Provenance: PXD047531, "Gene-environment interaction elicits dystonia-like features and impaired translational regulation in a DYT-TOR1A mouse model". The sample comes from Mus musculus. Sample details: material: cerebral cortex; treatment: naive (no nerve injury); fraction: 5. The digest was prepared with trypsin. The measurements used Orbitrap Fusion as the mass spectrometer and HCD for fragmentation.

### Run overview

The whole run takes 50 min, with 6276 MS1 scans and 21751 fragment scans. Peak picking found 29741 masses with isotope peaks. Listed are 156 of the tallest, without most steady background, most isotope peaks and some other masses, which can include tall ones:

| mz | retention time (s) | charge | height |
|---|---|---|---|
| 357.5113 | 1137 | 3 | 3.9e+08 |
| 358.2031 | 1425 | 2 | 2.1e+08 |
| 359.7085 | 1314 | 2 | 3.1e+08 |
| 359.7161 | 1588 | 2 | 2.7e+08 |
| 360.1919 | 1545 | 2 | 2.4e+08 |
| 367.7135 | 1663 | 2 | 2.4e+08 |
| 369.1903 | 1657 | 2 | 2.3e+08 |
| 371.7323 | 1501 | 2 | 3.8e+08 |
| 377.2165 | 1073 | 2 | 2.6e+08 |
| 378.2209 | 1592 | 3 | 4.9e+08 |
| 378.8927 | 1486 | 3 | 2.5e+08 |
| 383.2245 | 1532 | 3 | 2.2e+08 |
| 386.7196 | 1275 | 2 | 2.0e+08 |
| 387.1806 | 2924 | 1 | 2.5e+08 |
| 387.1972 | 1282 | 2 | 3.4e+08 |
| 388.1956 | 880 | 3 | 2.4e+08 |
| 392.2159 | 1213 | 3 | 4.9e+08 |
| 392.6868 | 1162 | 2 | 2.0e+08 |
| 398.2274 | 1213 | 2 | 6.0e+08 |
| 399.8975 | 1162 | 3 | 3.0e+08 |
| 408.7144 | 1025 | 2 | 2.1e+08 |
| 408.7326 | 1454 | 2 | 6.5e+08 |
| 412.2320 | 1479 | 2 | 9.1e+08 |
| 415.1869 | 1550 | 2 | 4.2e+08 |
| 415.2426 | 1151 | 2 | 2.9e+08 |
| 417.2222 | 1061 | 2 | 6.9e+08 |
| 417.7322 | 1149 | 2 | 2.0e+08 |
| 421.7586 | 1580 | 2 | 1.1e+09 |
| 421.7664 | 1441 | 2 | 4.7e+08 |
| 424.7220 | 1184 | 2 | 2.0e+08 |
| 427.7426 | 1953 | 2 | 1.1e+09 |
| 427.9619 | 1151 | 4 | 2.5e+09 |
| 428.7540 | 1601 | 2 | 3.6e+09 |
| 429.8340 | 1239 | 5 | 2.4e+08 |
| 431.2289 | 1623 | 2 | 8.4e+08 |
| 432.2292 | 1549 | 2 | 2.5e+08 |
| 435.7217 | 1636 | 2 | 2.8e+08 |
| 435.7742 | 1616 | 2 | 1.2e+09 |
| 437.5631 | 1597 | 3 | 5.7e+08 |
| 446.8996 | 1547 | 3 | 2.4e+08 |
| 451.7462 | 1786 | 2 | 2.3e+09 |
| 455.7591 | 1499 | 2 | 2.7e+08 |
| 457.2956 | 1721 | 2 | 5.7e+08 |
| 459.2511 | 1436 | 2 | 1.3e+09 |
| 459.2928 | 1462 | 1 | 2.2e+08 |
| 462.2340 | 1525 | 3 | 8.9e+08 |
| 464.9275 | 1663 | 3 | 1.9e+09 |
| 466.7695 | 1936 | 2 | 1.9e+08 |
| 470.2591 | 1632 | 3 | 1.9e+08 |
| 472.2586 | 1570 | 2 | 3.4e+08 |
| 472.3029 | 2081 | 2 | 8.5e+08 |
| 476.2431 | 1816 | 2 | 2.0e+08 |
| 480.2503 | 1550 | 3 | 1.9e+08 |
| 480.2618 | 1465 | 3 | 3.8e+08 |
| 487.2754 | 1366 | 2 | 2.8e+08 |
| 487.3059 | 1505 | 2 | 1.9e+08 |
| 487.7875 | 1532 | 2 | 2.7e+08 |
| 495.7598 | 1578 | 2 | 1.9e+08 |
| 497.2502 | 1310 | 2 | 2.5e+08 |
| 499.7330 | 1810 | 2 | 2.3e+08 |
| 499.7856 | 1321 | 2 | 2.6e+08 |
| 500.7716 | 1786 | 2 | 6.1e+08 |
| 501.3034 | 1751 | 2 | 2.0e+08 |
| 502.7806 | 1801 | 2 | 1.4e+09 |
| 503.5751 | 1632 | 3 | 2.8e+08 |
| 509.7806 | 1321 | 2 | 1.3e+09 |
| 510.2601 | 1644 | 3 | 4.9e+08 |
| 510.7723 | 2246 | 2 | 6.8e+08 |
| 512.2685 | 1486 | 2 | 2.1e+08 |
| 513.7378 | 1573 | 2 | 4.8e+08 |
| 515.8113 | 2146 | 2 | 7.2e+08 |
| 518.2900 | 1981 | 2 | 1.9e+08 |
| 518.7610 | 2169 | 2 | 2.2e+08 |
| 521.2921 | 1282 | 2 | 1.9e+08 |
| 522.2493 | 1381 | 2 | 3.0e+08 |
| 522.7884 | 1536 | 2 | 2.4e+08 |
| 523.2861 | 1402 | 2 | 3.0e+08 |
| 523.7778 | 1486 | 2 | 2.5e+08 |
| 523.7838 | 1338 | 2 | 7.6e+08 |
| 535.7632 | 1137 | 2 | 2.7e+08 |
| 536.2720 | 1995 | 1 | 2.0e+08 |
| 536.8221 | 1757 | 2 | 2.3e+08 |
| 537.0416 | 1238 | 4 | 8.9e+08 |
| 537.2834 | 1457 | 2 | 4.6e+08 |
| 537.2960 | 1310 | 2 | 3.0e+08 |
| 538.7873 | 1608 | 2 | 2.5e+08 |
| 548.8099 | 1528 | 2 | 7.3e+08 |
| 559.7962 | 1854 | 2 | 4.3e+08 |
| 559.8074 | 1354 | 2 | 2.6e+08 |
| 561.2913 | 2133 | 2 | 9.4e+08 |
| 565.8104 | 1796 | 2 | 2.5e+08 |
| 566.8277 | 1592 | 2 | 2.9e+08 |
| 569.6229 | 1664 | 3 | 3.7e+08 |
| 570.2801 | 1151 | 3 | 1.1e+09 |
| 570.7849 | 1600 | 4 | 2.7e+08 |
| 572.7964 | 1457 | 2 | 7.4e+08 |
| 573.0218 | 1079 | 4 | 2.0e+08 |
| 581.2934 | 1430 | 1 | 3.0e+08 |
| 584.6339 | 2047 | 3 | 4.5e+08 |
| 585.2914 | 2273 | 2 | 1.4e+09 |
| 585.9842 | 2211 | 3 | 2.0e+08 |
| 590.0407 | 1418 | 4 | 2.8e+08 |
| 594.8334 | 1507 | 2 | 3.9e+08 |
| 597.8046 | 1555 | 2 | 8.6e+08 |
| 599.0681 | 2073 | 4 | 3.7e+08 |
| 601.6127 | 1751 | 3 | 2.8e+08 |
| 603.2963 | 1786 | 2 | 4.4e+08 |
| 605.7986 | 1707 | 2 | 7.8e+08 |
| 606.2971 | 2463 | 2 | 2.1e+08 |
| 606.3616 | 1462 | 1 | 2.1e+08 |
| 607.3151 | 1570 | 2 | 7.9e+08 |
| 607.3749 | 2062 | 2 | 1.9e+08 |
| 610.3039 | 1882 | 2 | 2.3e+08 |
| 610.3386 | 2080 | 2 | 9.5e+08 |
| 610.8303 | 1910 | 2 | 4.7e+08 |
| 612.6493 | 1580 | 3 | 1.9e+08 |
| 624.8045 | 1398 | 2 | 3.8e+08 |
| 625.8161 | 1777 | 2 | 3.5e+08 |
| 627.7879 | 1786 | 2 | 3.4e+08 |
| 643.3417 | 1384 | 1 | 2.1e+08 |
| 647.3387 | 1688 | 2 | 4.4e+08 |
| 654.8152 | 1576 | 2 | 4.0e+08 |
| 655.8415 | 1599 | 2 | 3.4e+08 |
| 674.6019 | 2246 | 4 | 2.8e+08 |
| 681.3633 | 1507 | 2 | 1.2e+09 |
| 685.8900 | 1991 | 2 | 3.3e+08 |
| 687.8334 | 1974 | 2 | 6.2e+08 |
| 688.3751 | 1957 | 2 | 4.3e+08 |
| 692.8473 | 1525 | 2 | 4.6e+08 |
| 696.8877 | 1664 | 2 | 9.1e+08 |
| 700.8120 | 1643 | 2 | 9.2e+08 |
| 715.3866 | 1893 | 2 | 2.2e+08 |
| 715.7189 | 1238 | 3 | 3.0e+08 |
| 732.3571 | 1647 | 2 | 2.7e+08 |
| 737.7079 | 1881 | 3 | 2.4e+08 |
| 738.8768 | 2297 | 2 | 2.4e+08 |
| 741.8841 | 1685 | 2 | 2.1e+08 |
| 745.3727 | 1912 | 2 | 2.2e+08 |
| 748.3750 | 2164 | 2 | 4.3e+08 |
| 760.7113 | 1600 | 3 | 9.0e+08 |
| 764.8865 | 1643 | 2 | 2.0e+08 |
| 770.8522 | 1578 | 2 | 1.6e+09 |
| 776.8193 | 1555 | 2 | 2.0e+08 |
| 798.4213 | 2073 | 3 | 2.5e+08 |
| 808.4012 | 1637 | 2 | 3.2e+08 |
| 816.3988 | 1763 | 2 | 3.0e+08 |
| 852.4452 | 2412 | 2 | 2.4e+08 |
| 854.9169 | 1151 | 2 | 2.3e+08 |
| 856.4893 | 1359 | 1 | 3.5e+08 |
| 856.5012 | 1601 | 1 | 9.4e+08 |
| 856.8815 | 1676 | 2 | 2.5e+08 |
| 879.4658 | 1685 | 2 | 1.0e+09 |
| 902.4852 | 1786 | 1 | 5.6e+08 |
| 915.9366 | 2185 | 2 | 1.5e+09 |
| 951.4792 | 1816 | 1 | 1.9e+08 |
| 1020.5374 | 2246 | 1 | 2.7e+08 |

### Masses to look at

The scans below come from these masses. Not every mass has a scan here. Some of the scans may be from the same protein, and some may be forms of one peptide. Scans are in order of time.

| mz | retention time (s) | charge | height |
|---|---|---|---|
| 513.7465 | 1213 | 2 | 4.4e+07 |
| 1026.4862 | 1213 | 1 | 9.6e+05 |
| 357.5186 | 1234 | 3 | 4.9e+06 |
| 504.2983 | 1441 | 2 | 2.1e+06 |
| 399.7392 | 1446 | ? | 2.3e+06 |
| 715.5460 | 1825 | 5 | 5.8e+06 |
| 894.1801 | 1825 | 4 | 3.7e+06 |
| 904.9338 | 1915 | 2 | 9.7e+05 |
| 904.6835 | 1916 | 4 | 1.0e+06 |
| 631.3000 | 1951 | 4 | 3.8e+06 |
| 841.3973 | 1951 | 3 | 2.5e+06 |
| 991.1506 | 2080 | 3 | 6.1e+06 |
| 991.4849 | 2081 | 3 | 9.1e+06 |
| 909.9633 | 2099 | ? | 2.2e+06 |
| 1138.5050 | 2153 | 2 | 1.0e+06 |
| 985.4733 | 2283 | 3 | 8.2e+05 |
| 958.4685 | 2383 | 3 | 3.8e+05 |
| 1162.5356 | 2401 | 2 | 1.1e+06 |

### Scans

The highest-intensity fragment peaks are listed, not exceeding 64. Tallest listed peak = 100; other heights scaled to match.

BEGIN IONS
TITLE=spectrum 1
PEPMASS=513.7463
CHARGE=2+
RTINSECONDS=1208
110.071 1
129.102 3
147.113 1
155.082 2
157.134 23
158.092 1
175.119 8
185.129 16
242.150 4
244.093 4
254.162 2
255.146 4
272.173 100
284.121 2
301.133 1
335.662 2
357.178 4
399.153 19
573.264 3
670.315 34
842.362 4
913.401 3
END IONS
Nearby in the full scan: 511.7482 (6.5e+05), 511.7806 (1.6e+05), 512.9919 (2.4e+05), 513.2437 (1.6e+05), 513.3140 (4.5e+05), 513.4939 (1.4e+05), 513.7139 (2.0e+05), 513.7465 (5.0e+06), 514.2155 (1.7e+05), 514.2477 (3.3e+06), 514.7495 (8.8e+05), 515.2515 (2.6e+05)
Fragment assignments:
155.082  internal PG
157.134  a2
158.092  y1-NH3
175.119  y1
185.129  b2
242.150  b3
244.093  internal AGD
254.162  y2-H2O
255.146  y2-NH3
272.173  y2
335.662  y6²⁺
357.178  b4
399.153  internal DPGE
573.264  y5
670.315  y6
842.362  y8
913.401  y9
Peptide: LAGDPGEDPR
Estimated confidence: very strong
Source protein: Chronophin (Pdxp, P60487)

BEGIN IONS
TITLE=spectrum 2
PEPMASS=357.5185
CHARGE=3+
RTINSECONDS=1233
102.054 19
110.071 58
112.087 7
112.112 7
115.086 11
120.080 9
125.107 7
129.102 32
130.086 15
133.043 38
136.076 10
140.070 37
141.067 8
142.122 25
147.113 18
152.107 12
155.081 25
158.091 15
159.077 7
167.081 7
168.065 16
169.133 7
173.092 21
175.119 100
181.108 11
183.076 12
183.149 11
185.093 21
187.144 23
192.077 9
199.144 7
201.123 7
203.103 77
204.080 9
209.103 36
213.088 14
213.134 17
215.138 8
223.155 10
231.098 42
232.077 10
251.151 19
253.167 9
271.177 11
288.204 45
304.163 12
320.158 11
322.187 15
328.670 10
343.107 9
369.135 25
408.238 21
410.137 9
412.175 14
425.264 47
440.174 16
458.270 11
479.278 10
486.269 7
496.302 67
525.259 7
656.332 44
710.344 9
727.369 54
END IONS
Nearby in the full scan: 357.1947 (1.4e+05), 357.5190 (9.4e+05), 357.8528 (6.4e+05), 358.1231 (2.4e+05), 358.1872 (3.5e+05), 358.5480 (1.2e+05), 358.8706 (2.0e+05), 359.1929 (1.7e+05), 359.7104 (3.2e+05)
Fragment assignments:
102.054  Imm-E
110.071  Imm-H
112.087  Imm-R-NH3
133.043  Imm-C(cam)
158.091  y1-NH3
175.119  y1
181.108  internal AH-CO
187.144  a2
203.103  internal TE-CO
204.080  internal AC(+57.02)-CO
209.103  internal AH
213.088  internal TE-H2O
213.134  y3²⁺
215.138  b2
223.155  internal HL-CO
231.098  internal TE
232.077  internal AC(+57.02)
251.151  internal HL
271.177  y2-NH3
288.204  y2
320.158  y5-NH3²⁺
322.187  internal AHL
328.670  y5²⁺
369.135  internal C(+57.02)AH
408.238  y3-NH3
425.264  y3
440.174  internal AC(+57.02)AH
479.278  y4-NH3
496.302  y4
656.332  y5
710.344  y6-NH3
727.369  y6
Peptide: LTEAC(+57.02)AHLR
Estimated confidence: very strong
Source protein: Chronophin (Pdxp, P60487)

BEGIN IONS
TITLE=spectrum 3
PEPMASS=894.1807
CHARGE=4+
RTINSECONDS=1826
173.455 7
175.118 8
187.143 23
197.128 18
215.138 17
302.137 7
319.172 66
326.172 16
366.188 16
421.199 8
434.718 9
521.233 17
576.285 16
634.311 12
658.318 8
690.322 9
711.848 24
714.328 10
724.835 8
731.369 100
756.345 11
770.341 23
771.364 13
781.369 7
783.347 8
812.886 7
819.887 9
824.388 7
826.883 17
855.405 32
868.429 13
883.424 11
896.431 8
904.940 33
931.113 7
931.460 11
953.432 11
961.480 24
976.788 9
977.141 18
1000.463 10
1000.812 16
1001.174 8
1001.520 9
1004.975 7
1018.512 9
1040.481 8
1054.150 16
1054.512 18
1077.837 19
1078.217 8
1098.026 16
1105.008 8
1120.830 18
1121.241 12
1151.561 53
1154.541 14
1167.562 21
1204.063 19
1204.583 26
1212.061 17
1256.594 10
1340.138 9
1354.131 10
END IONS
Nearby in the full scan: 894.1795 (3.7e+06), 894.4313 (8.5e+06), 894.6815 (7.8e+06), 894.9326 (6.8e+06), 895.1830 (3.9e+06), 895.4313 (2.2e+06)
Fragment assignments:
175.118  y1
187.143  a2
197.128  b2-H2O
215.138  b2
302.137  internal TEA
319.172  y3
326.172  b3-H2O
366.188  y7²⁺
421.199  internal PWH
434.718  y8²⁺
521.233  y5
576.285  y10²⁺
634.311  y6
690.322  b12²⁺
711.848  y12²⁺
731.369  y7
770.341  b13²⁺
783.347  b7
819.887  y14²⁺
826.883  b14²⁺
855.405  y15²⁺
868.429  y8
883.424  b15²⁺
896.431  b8
904.940  y16²⁺
961.480  y17²⁺
1054.512  y9
1098.026  y19²⁺
1151.561  y10
1167.562  b10
Peptide: LTEAC(+57.02)AHLRDPDC(+57.02)LLVATDRDPWHPLSDGSR
Estimated confidence: very strong
Source protein: Chronophin (Pdxp, P60487)

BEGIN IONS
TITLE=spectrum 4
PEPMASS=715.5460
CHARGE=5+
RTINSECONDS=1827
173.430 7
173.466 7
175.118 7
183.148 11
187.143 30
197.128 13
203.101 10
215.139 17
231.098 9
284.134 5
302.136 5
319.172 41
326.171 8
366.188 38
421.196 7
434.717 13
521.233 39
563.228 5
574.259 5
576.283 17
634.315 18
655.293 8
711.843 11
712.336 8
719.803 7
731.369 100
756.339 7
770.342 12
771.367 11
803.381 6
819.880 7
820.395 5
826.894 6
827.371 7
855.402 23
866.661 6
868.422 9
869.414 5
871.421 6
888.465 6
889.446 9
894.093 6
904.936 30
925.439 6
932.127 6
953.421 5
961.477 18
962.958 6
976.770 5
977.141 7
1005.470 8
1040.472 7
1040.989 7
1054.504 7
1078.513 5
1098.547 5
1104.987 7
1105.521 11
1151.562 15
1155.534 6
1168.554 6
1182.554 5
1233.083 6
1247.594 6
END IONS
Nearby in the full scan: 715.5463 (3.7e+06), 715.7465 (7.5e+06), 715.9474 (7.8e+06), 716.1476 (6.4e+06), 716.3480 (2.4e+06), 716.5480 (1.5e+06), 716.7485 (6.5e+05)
The same neutral mass as scan 3, at another charge and at about the same time. Recurring here: scan 3's y9, y10, y10²⁺, y12²⁺, y14²⁺, y15²⁺, y16²⁺ and y17²⁺.
Fragment assignments:
175.118  y1
187.143  a2
197.128  b2-H2O
203.101  internal TE-CO
215.139  b2
231.098  internal TE
302.136  internal TEA
319.172  y3
326.171  b3-H2O
366.188  y7²⁺
421.196  internal PWH
434.717  y8²⁺
521.233  y5
576.283  y10²⁺
634.315  y6
711.843  y12²⁺
731.369  y7
770.342  b13²⁺
819.880  y14²⁺
855.402  y15²⁺
868.422  y8
904.936  y16²⁺
961.477  y17²⁺
1054.504  y9
1151.562  y10
1247.594  b11-NH3
Peptide: LTEAC(+57.02)AHLRDPDC(+57.02)LLVATDRDPWHPLSDGSR
Estimated confidence: very strong
Source protein: Chronophin (Pdxp, P60487)

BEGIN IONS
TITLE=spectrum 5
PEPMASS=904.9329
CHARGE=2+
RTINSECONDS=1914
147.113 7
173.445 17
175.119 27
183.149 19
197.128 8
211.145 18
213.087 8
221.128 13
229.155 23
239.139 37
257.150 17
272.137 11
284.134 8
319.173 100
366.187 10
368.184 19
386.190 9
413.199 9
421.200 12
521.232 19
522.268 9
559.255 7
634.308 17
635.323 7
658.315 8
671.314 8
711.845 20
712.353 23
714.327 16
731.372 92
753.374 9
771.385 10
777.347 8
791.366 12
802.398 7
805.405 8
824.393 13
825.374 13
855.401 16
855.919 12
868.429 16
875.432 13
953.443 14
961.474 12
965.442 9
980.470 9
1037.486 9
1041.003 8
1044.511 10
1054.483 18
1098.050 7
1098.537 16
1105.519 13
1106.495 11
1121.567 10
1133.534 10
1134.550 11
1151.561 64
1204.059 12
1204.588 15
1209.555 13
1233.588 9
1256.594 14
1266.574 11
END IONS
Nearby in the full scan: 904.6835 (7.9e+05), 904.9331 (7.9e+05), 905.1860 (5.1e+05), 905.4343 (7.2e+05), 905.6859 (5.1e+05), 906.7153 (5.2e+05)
Against scan 4, this peptide measures about 1764.84 Da lighter. Shared peaks include that scan's y3, y5, y6, y7, y8, y10, y12²⁺ and y15²⁺.
Fragment assignments:
175.119  y1
183.149  internal PL-CO
211.145  internal PL
213.087  internal DP
272.137  internal DR
319.173  y3
421.200  internal PWH
521.232  y5
634.308  y6
658.315  b6
711.845  y12²⁺
731.372  y7
855.401  y15²⁺
868.429  y8
1037.486  y9-NH3
1133.534  y10-H2O
1134.550  y10-NH3
1151.561  y10
1266.574  y11
Peptide: VATDRDPWHPLSDGSR
Estimated confidence: strong
Source protein: Chronophin (Pdxp, P60487)

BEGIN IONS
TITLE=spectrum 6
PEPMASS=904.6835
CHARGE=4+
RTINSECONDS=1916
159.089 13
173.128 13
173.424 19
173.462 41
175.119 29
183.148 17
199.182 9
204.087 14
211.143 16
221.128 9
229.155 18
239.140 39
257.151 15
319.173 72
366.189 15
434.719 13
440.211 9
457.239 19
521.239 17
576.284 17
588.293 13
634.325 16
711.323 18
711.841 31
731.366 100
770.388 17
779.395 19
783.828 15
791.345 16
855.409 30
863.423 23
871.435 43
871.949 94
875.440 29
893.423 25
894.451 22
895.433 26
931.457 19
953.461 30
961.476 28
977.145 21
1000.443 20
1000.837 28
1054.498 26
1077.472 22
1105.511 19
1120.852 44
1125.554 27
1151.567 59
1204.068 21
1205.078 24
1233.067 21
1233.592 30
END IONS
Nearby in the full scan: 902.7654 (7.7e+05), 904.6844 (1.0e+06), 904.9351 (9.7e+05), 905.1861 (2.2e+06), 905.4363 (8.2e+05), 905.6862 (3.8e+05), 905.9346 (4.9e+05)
Against scan 3, this peptide measures about 42.01 Da heavier. Recurring here: scan 3's y7²⁺, y8²⁺, y9, y10, y10²⁺, y12²⁺, y15²⁺ and y17²⁺. Moved by the same mass, divided by the ion's charge: that scan's b2 to 257.151, b12²⁺ to 711.323, b13²⁺ to 791.345.
Fragment assignments:
159.089  Imm-W
175.119  y1
183.148  internal PL-CO
211.143  internal PL
229.155  a2
239.140  b2-H2O
257.151  b2
319.173  y3
366.189  y7²⁺
434.719  y8²⁺
521.239  y5
576.284  y10²⁺
634.325  y6
711.323  b12²⁺
711.841  y12²⁺
731.366  y7
791.345  b13²⁺
855.409  y15²⁺
893.423  y23³⁺
895.433  b15-H2O²⁺
961.476  y17²⁺
1054.498  y9
1151.567  y10
1204.068  y21²⁺
1233.067  b21²⁺
Peptide: (+42.01)-LTEAC(+57.02)AHLRDPDC(+57.02)LLVATDRDPWHPLSDGSR
Estimated confidence: strong
Source protein: Chronophin (Pdxp, P60487)

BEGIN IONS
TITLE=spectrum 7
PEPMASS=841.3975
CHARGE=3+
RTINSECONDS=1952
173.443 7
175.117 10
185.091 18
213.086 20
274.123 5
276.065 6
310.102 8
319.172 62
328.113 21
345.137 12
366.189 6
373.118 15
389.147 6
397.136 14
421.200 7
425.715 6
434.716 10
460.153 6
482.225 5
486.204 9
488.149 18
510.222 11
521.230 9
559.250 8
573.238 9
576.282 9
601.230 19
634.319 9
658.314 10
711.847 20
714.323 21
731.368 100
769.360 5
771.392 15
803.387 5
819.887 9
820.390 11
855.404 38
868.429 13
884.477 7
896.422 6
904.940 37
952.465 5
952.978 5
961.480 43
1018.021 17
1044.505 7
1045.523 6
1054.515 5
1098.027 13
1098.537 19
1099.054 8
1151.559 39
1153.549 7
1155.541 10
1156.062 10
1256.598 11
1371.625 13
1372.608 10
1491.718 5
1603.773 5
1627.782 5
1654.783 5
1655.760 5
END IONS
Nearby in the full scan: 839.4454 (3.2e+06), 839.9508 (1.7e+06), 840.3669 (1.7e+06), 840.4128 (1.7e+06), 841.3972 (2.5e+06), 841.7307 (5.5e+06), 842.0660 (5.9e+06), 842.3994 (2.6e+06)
Relative to scan 5, this peptide measures about 713.32 Da heavier. Shared peaks include that scan's y3, y5, y6, y7, y8, y10, y12²⁺ and y15²⁺. Moved by the same mass: that scan's b6 to 1371.625 (b12 here).
Fragment assignments:
175.117  y1
185.091  a2
213.086  b2
274.123  internal C(+57.02)L
276.065  internal DC(+57.02)
310.102  b3-H2O
319.172  y3
328.113  b3
366.189  y7²⁺
373.118  internal PDC(+57.02)
389.147  internal DC(+57.02)L
421.200  internal PWH
425.715  y8-H2O²⁺
434.716  y8²⁺
460.153  a4
486.204  internal PDC(+57.02)L
488.149  b4
521.230  y5
573.238  a5
576.282  y10²⁺
601.230  b5
634.319  y6
711.847  y12²⁺
714.323  b6
731.368  y7
769.360  y13²⁺
819.887  y14²⁺
820.390  y14²⁺+i
855.404  y15²⁺
868.429  y8
896.422  b15²⁺
904.940  y16²⁺
952.465  y17-H2O²⁺
952.978  y17-NH3²⁺
961.480  y17²⁺
1018.021  y18²⁺
1054.515  y9
1098.027  y19²⁺
1098.537  y19²⁺+i
1151.559  y10
1155.541  y20²⁺
1256.598  b11
1371.625  b12
1654.783  b14
Peptide: DPDC(+57.02)LLVATDRDPWHPLSDGSR
Estimated confidence: very strong
Source protein: Chronophin (Pdxp, P60487)

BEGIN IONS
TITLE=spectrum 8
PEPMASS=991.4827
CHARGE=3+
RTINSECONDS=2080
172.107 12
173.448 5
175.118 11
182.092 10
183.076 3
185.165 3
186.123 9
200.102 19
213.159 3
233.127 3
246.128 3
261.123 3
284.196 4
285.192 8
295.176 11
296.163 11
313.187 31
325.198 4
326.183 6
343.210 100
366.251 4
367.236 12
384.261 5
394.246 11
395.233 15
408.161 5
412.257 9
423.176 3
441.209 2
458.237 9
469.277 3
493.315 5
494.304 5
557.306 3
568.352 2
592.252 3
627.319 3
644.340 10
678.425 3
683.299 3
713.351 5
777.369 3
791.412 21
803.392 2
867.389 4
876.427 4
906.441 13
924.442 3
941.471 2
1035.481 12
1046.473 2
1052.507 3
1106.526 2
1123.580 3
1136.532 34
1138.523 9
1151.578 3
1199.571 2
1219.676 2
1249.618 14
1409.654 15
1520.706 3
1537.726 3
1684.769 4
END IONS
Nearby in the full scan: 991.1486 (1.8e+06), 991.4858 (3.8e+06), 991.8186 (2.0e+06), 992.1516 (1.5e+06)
Fragment assignments:
172.107  y3²⁺
175.118  y1
182.092  b2-H2O
183.076  b2-NH3
186.123  internal GK
200.102  b2
233.127  internal PY-CO
261.123  internal PY
284.196  internal ALV
285.192  a3
295.176  b3-H2O
296.163  b3-NH3
313.187  b3
325.198  y3-H2O
326.183  y3-NH3
343.210  y3
384.261  a4
394.246  b4-H2O
395.233  b4-NH3
408.161  internal PYM(+15.99)
412.257  b4
441.209  y4-NH3
458.237  y4
493.315  b5-H2O
494.304  b5-NH3
557.306  y5
568.352  b6
627.319  y6-NH3
644.340  y6
678.425  b7-H2O
791.412  y7
906.441  y8
1035.481  y9
1046.473  y17²⁺
1136.532  y10
1138.523  y19²⁺
1199.571  b21-NH3²⁺
1249.618  y11
1409.654  y12
1520.706  y13-NH3
1537.726  y13
1684.769  y14
Peptide: QALVVGKPSPYM(+15.99)FQC(+57.02)ITEDFSVDPAR as its M+1 isotope
Estimated confidence: very strong
Source protein: Chronophin (Pdxp, P60487)

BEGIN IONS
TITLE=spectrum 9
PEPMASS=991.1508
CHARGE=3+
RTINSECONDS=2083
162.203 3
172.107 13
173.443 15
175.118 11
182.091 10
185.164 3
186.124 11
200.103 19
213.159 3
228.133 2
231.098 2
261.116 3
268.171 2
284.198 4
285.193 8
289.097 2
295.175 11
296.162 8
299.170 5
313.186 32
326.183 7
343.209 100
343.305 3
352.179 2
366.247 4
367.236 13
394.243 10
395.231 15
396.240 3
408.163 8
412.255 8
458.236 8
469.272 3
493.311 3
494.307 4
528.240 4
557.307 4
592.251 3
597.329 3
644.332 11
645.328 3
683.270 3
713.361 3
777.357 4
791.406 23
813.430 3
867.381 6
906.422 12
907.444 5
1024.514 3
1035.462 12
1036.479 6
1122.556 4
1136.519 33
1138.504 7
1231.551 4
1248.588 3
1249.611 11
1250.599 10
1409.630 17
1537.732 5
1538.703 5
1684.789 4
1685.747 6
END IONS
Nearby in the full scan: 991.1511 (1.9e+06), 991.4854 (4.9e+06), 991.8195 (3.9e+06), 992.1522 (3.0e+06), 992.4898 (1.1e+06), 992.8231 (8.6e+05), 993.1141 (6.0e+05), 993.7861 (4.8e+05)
Fragment assignments:
172.107  y3²⁺
175.118  y1
182.091  b2-H2O
185.164  internal LV-CO
186.124  internal GK
200.103  b2
213.159  internal LV
231.098  internal TE
284.198  internal ALV
285.193  a3
289.097  internal QC(+57.02)
295.175  b3-H2O
296.162  b3-NH3
313.186  b3
326.183  y3-NH3
343.209  y3
394.243  b4-H2O
395.231  b4-NH3
412.255  b4
458.236  y4
493.311  b5-H2O
557.307  y5
644.332  y6
791.406  y7
906.422  y8
1024.514  b18-H2O²⁺
1035.462  y9
1136.519  y10
1138.504  y19²⁺
1248.588  b22-H2O²⁺
1249.611  y11
1409.630  y12
1684.789  y14
Peptide: QALVVGKPSPYM(+15.99)FQC(+57.02)ITEDFSVDPAR
Estimated confidence: very strong
Source protein: Chronophin (Pdxp, P60487)

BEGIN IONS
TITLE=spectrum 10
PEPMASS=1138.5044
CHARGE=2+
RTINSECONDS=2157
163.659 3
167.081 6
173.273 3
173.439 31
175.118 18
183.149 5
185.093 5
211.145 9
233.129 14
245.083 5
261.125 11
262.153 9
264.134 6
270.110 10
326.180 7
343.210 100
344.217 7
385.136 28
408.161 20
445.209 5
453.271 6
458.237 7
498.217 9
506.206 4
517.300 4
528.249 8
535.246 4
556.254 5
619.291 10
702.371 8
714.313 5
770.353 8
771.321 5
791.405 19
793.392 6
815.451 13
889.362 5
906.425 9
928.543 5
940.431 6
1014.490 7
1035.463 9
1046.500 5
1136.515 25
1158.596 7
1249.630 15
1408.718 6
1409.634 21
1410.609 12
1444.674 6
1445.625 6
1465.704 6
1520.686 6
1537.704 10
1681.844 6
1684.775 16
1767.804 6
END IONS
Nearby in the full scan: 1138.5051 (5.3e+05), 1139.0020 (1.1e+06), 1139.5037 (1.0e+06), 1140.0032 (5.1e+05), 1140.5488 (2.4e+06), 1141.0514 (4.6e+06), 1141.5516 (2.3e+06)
Against scan 9, the neutral mass is about 695.44 Da lighter. Recurring here: that scan's y4, y7, y8, y9, y10, y11, y12 and y14.
Fragment assignments:
167.081  b2-H2O
175.118  y1
185.093  b2
233.129  internal PY-CO
261.125  internal PY
264.134  b3-H2O
326.180  y3-NH3
343.210  y3
408.161  internal PYM(+15.99)
445.209  b4
458.237  y4
528.249  b5-CH4SO
791.405  y7
906.425  y8
1035.463  y9
1136.515  y10
1249.630  y11
1409.634  y12
1520.686  y13-NH3
1537.704  y13
1684.775  y14
1767.804  y15-CH4SO
Peptide: PSPYM(+15.99)FQC(+57.02)ITEDFSVDPAR
Estimated confidence: very strong
Source protein: Chronophin (Pdxp, P60487)

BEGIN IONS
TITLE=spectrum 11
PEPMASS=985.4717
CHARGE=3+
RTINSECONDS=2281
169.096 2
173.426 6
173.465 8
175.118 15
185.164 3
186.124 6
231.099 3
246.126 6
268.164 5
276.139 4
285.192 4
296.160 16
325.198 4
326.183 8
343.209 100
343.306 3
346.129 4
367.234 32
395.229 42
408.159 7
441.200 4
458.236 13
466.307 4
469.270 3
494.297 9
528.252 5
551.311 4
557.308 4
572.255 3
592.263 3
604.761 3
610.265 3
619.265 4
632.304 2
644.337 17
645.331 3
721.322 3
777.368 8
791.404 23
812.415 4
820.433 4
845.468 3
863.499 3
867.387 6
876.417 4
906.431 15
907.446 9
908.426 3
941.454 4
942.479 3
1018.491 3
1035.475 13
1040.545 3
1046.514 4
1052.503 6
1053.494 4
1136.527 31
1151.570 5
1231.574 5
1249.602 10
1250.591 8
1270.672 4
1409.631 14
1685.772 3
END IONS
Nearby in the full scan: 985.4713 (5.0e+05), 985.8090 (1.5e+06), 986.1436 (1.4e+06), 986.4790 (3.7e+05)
Relative to scan 9, this peptide measures about 17.04 Da lighter. Recurring here: that scan's y5, y6, y7, y8, y9, y10, y11 and y12.
Fragment assignments:
169.096  internal PA
175.118  y1
186.124  internal GK
231.099  internal TE
268.164  a3
285.192  internal VGK
296.160  b3
325.198  y3-H2O
326.183  y3-NH3
343.209  y3
367.234  a4
395.229  b4
408.159  internal PYM(+15.99)
458.236  y4
494.297  b5
557.308  y5
644.337  y6
791.404  y7
863.499  b9
906.431  y8
1035.475  y9
1136.527  y10
1249.602  y11
1409.631  y12
Peptide: (-17.03)-QALVVGKPSPYM(+15.99)FQC(+57.02)ITEDFSVDPAR
Estimated confidence: very strong
Source protein: Chronophin (Pdxp, P60487)

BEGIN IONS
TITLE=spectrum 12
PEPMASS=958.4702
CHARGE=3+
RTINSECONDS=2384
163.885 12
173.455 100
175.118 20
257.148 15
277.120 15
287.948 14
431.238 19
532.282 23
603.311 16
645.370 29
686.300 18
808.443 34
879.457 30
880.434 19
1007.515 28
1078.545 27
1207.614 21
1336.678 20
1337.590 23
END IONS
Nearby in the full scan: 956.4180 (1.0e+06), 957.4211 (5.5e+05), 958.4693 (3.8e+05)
Fragment assignments:
175.118  y1
431.238  y4
532.282  y5
645.370  y6
808.443  y7
879.457  y8
1007.515  y9
1078.545  y10
1207.614  y11
Peptide: C(+57.02)GM(+15.99)TTVLTLTGVSSLEEAQAYLTAGQR
Estimated confidence: strong
Source protein: Chronophin (Pdxp, P60487)

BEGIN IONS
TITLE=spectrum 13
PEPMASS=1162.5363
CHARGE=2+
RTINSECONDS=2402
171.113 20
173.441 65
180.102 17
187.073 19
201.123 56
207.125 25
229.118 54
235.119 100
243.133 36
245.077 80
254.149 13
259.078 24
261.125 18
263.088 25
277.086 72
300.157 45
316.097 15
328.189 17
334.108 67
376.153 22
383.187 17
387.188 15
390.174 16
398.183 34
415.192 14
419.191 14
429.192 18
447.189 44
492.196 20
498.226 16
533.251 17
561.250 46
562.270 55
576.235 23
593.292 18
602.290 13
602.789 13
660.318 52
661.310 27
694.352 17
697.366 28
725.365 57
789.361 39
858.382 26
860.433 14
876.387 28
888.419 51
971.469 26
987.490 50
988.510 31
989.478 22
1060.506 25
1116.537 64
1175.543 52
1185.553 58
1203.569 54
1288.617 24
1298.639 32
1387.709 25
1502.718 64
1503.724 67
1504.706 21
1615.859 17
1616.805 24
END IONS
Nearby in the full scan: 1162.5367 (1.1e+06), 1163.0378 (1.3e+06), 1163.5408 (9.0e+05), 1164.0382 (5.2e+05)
Fragment assignments:
201.123  a2
229.118  b2
245.077  y2-H2O
263.088  y2
300.157  internal IAD
316.097  internal M(+15.99)EG-H2O
328.189  b3
334.108  internal M(+15.99)EG
376.153  internal DLM(+15.99)
387.188  internal SIAD
398.183  internal PHY
447.189  internal ADLM(+15.99)
561.250  internal PHYY
593.292  b10-H2O²⁺
602.290  b10²⁺
602.789  b10²⁺+i
660.318  internal PHYYV
694.352  b12²⁺
697.366  a6
725.365  b6
789.361  internal PHYYVE
860.433  a7
888.419  b7
987.490  b8
1116.537  b9
1185.553  b10-H2O
1203.569  b10
1298.639  b11-H2O
1387.709  b12
1502.718  b13
1503.724  b13+i
Peptide: DLVPHYYVESIADLM(+15.99)EGLED
Estimated confidence: very strong
Source protein: Chronophin (Pdxp, P60487)

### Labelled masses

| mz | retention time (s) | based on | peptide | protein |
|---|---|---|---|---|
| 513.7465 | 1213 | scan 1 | LAGDPGEDPR | Pdxp |
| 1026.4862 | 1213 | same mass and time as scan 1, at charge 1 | LAGDPGEDPR | Pdxp |
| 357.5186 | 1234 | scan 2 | LTEAC(+57.02)AHLR | Pdxp |
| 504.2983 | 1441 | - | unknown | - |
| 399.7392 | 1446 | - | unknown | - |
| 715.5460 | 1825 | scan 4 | LTEAC(+57.02)AHLRDPDC(+57.02)LLVATDRDPWHPLSDGSR | Pdxp |
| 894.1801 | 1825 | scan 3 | LTEAC(+57.02)AHLRDPDC(+57.02)LLVATDRDPWHPLSDGSR | Pdxp |
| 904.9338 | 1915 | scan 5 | VATDRDPWHPLSDGSR | Pdxp |
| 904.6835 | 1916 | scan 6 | (+42.01)-LTEAC(+57.02)AHLRDPDC(+57.02)LLVATDRDPWHPLSDGSR | Pdxp |
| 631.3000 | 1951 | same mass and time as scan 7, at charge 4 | DPDC(+57.02)LLVATDRDPWHPLSDGSR | Pdxp |
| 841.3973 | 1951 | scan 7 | DPDC(+57.02)LLVATDRDPWHPLSDGSR | Pdxp |
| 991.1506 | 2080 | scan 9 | QALVVGKPSPYM(+15.99)FQC(+57.02)ITEDFSVDPAR | Pdxp |
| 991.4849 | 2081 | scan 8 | QALVVGKPSPYM(+15.99)FQC(+57.02)ITEDFSVDPAR as its M+1 isotope | Pdxp |
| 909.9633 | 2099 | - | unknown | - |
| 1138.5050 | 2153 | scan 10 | PSPYM(+15.99)FQC(+57.02)ITEDFSVDPAR | Pdxp |
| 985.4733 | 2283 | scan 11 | (-17.03)-QALVVGKPSPYM(+15.99)FQC(+57.02)ITEDFSVDPAR | Pdxp |
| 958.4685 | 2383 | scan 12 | C(+57.02)GM(+15.99)TTVLTLTGVSSLEEAQAYLTAGQR | Pdxp |
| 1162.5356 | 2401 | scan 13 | DLVPHYYVESIADLM(+15.99)EGLED | Pdxp |

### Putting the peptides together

- Scans 1, 2, 3, 4, 5, 6, 7, 8, 9, 10, 11, 12 and 13: 9 peptides of Chronophin (Pdxp, P60487). These scans cover residues 129-138, 155-185, 203-228 and 246-292 of its 292 residues.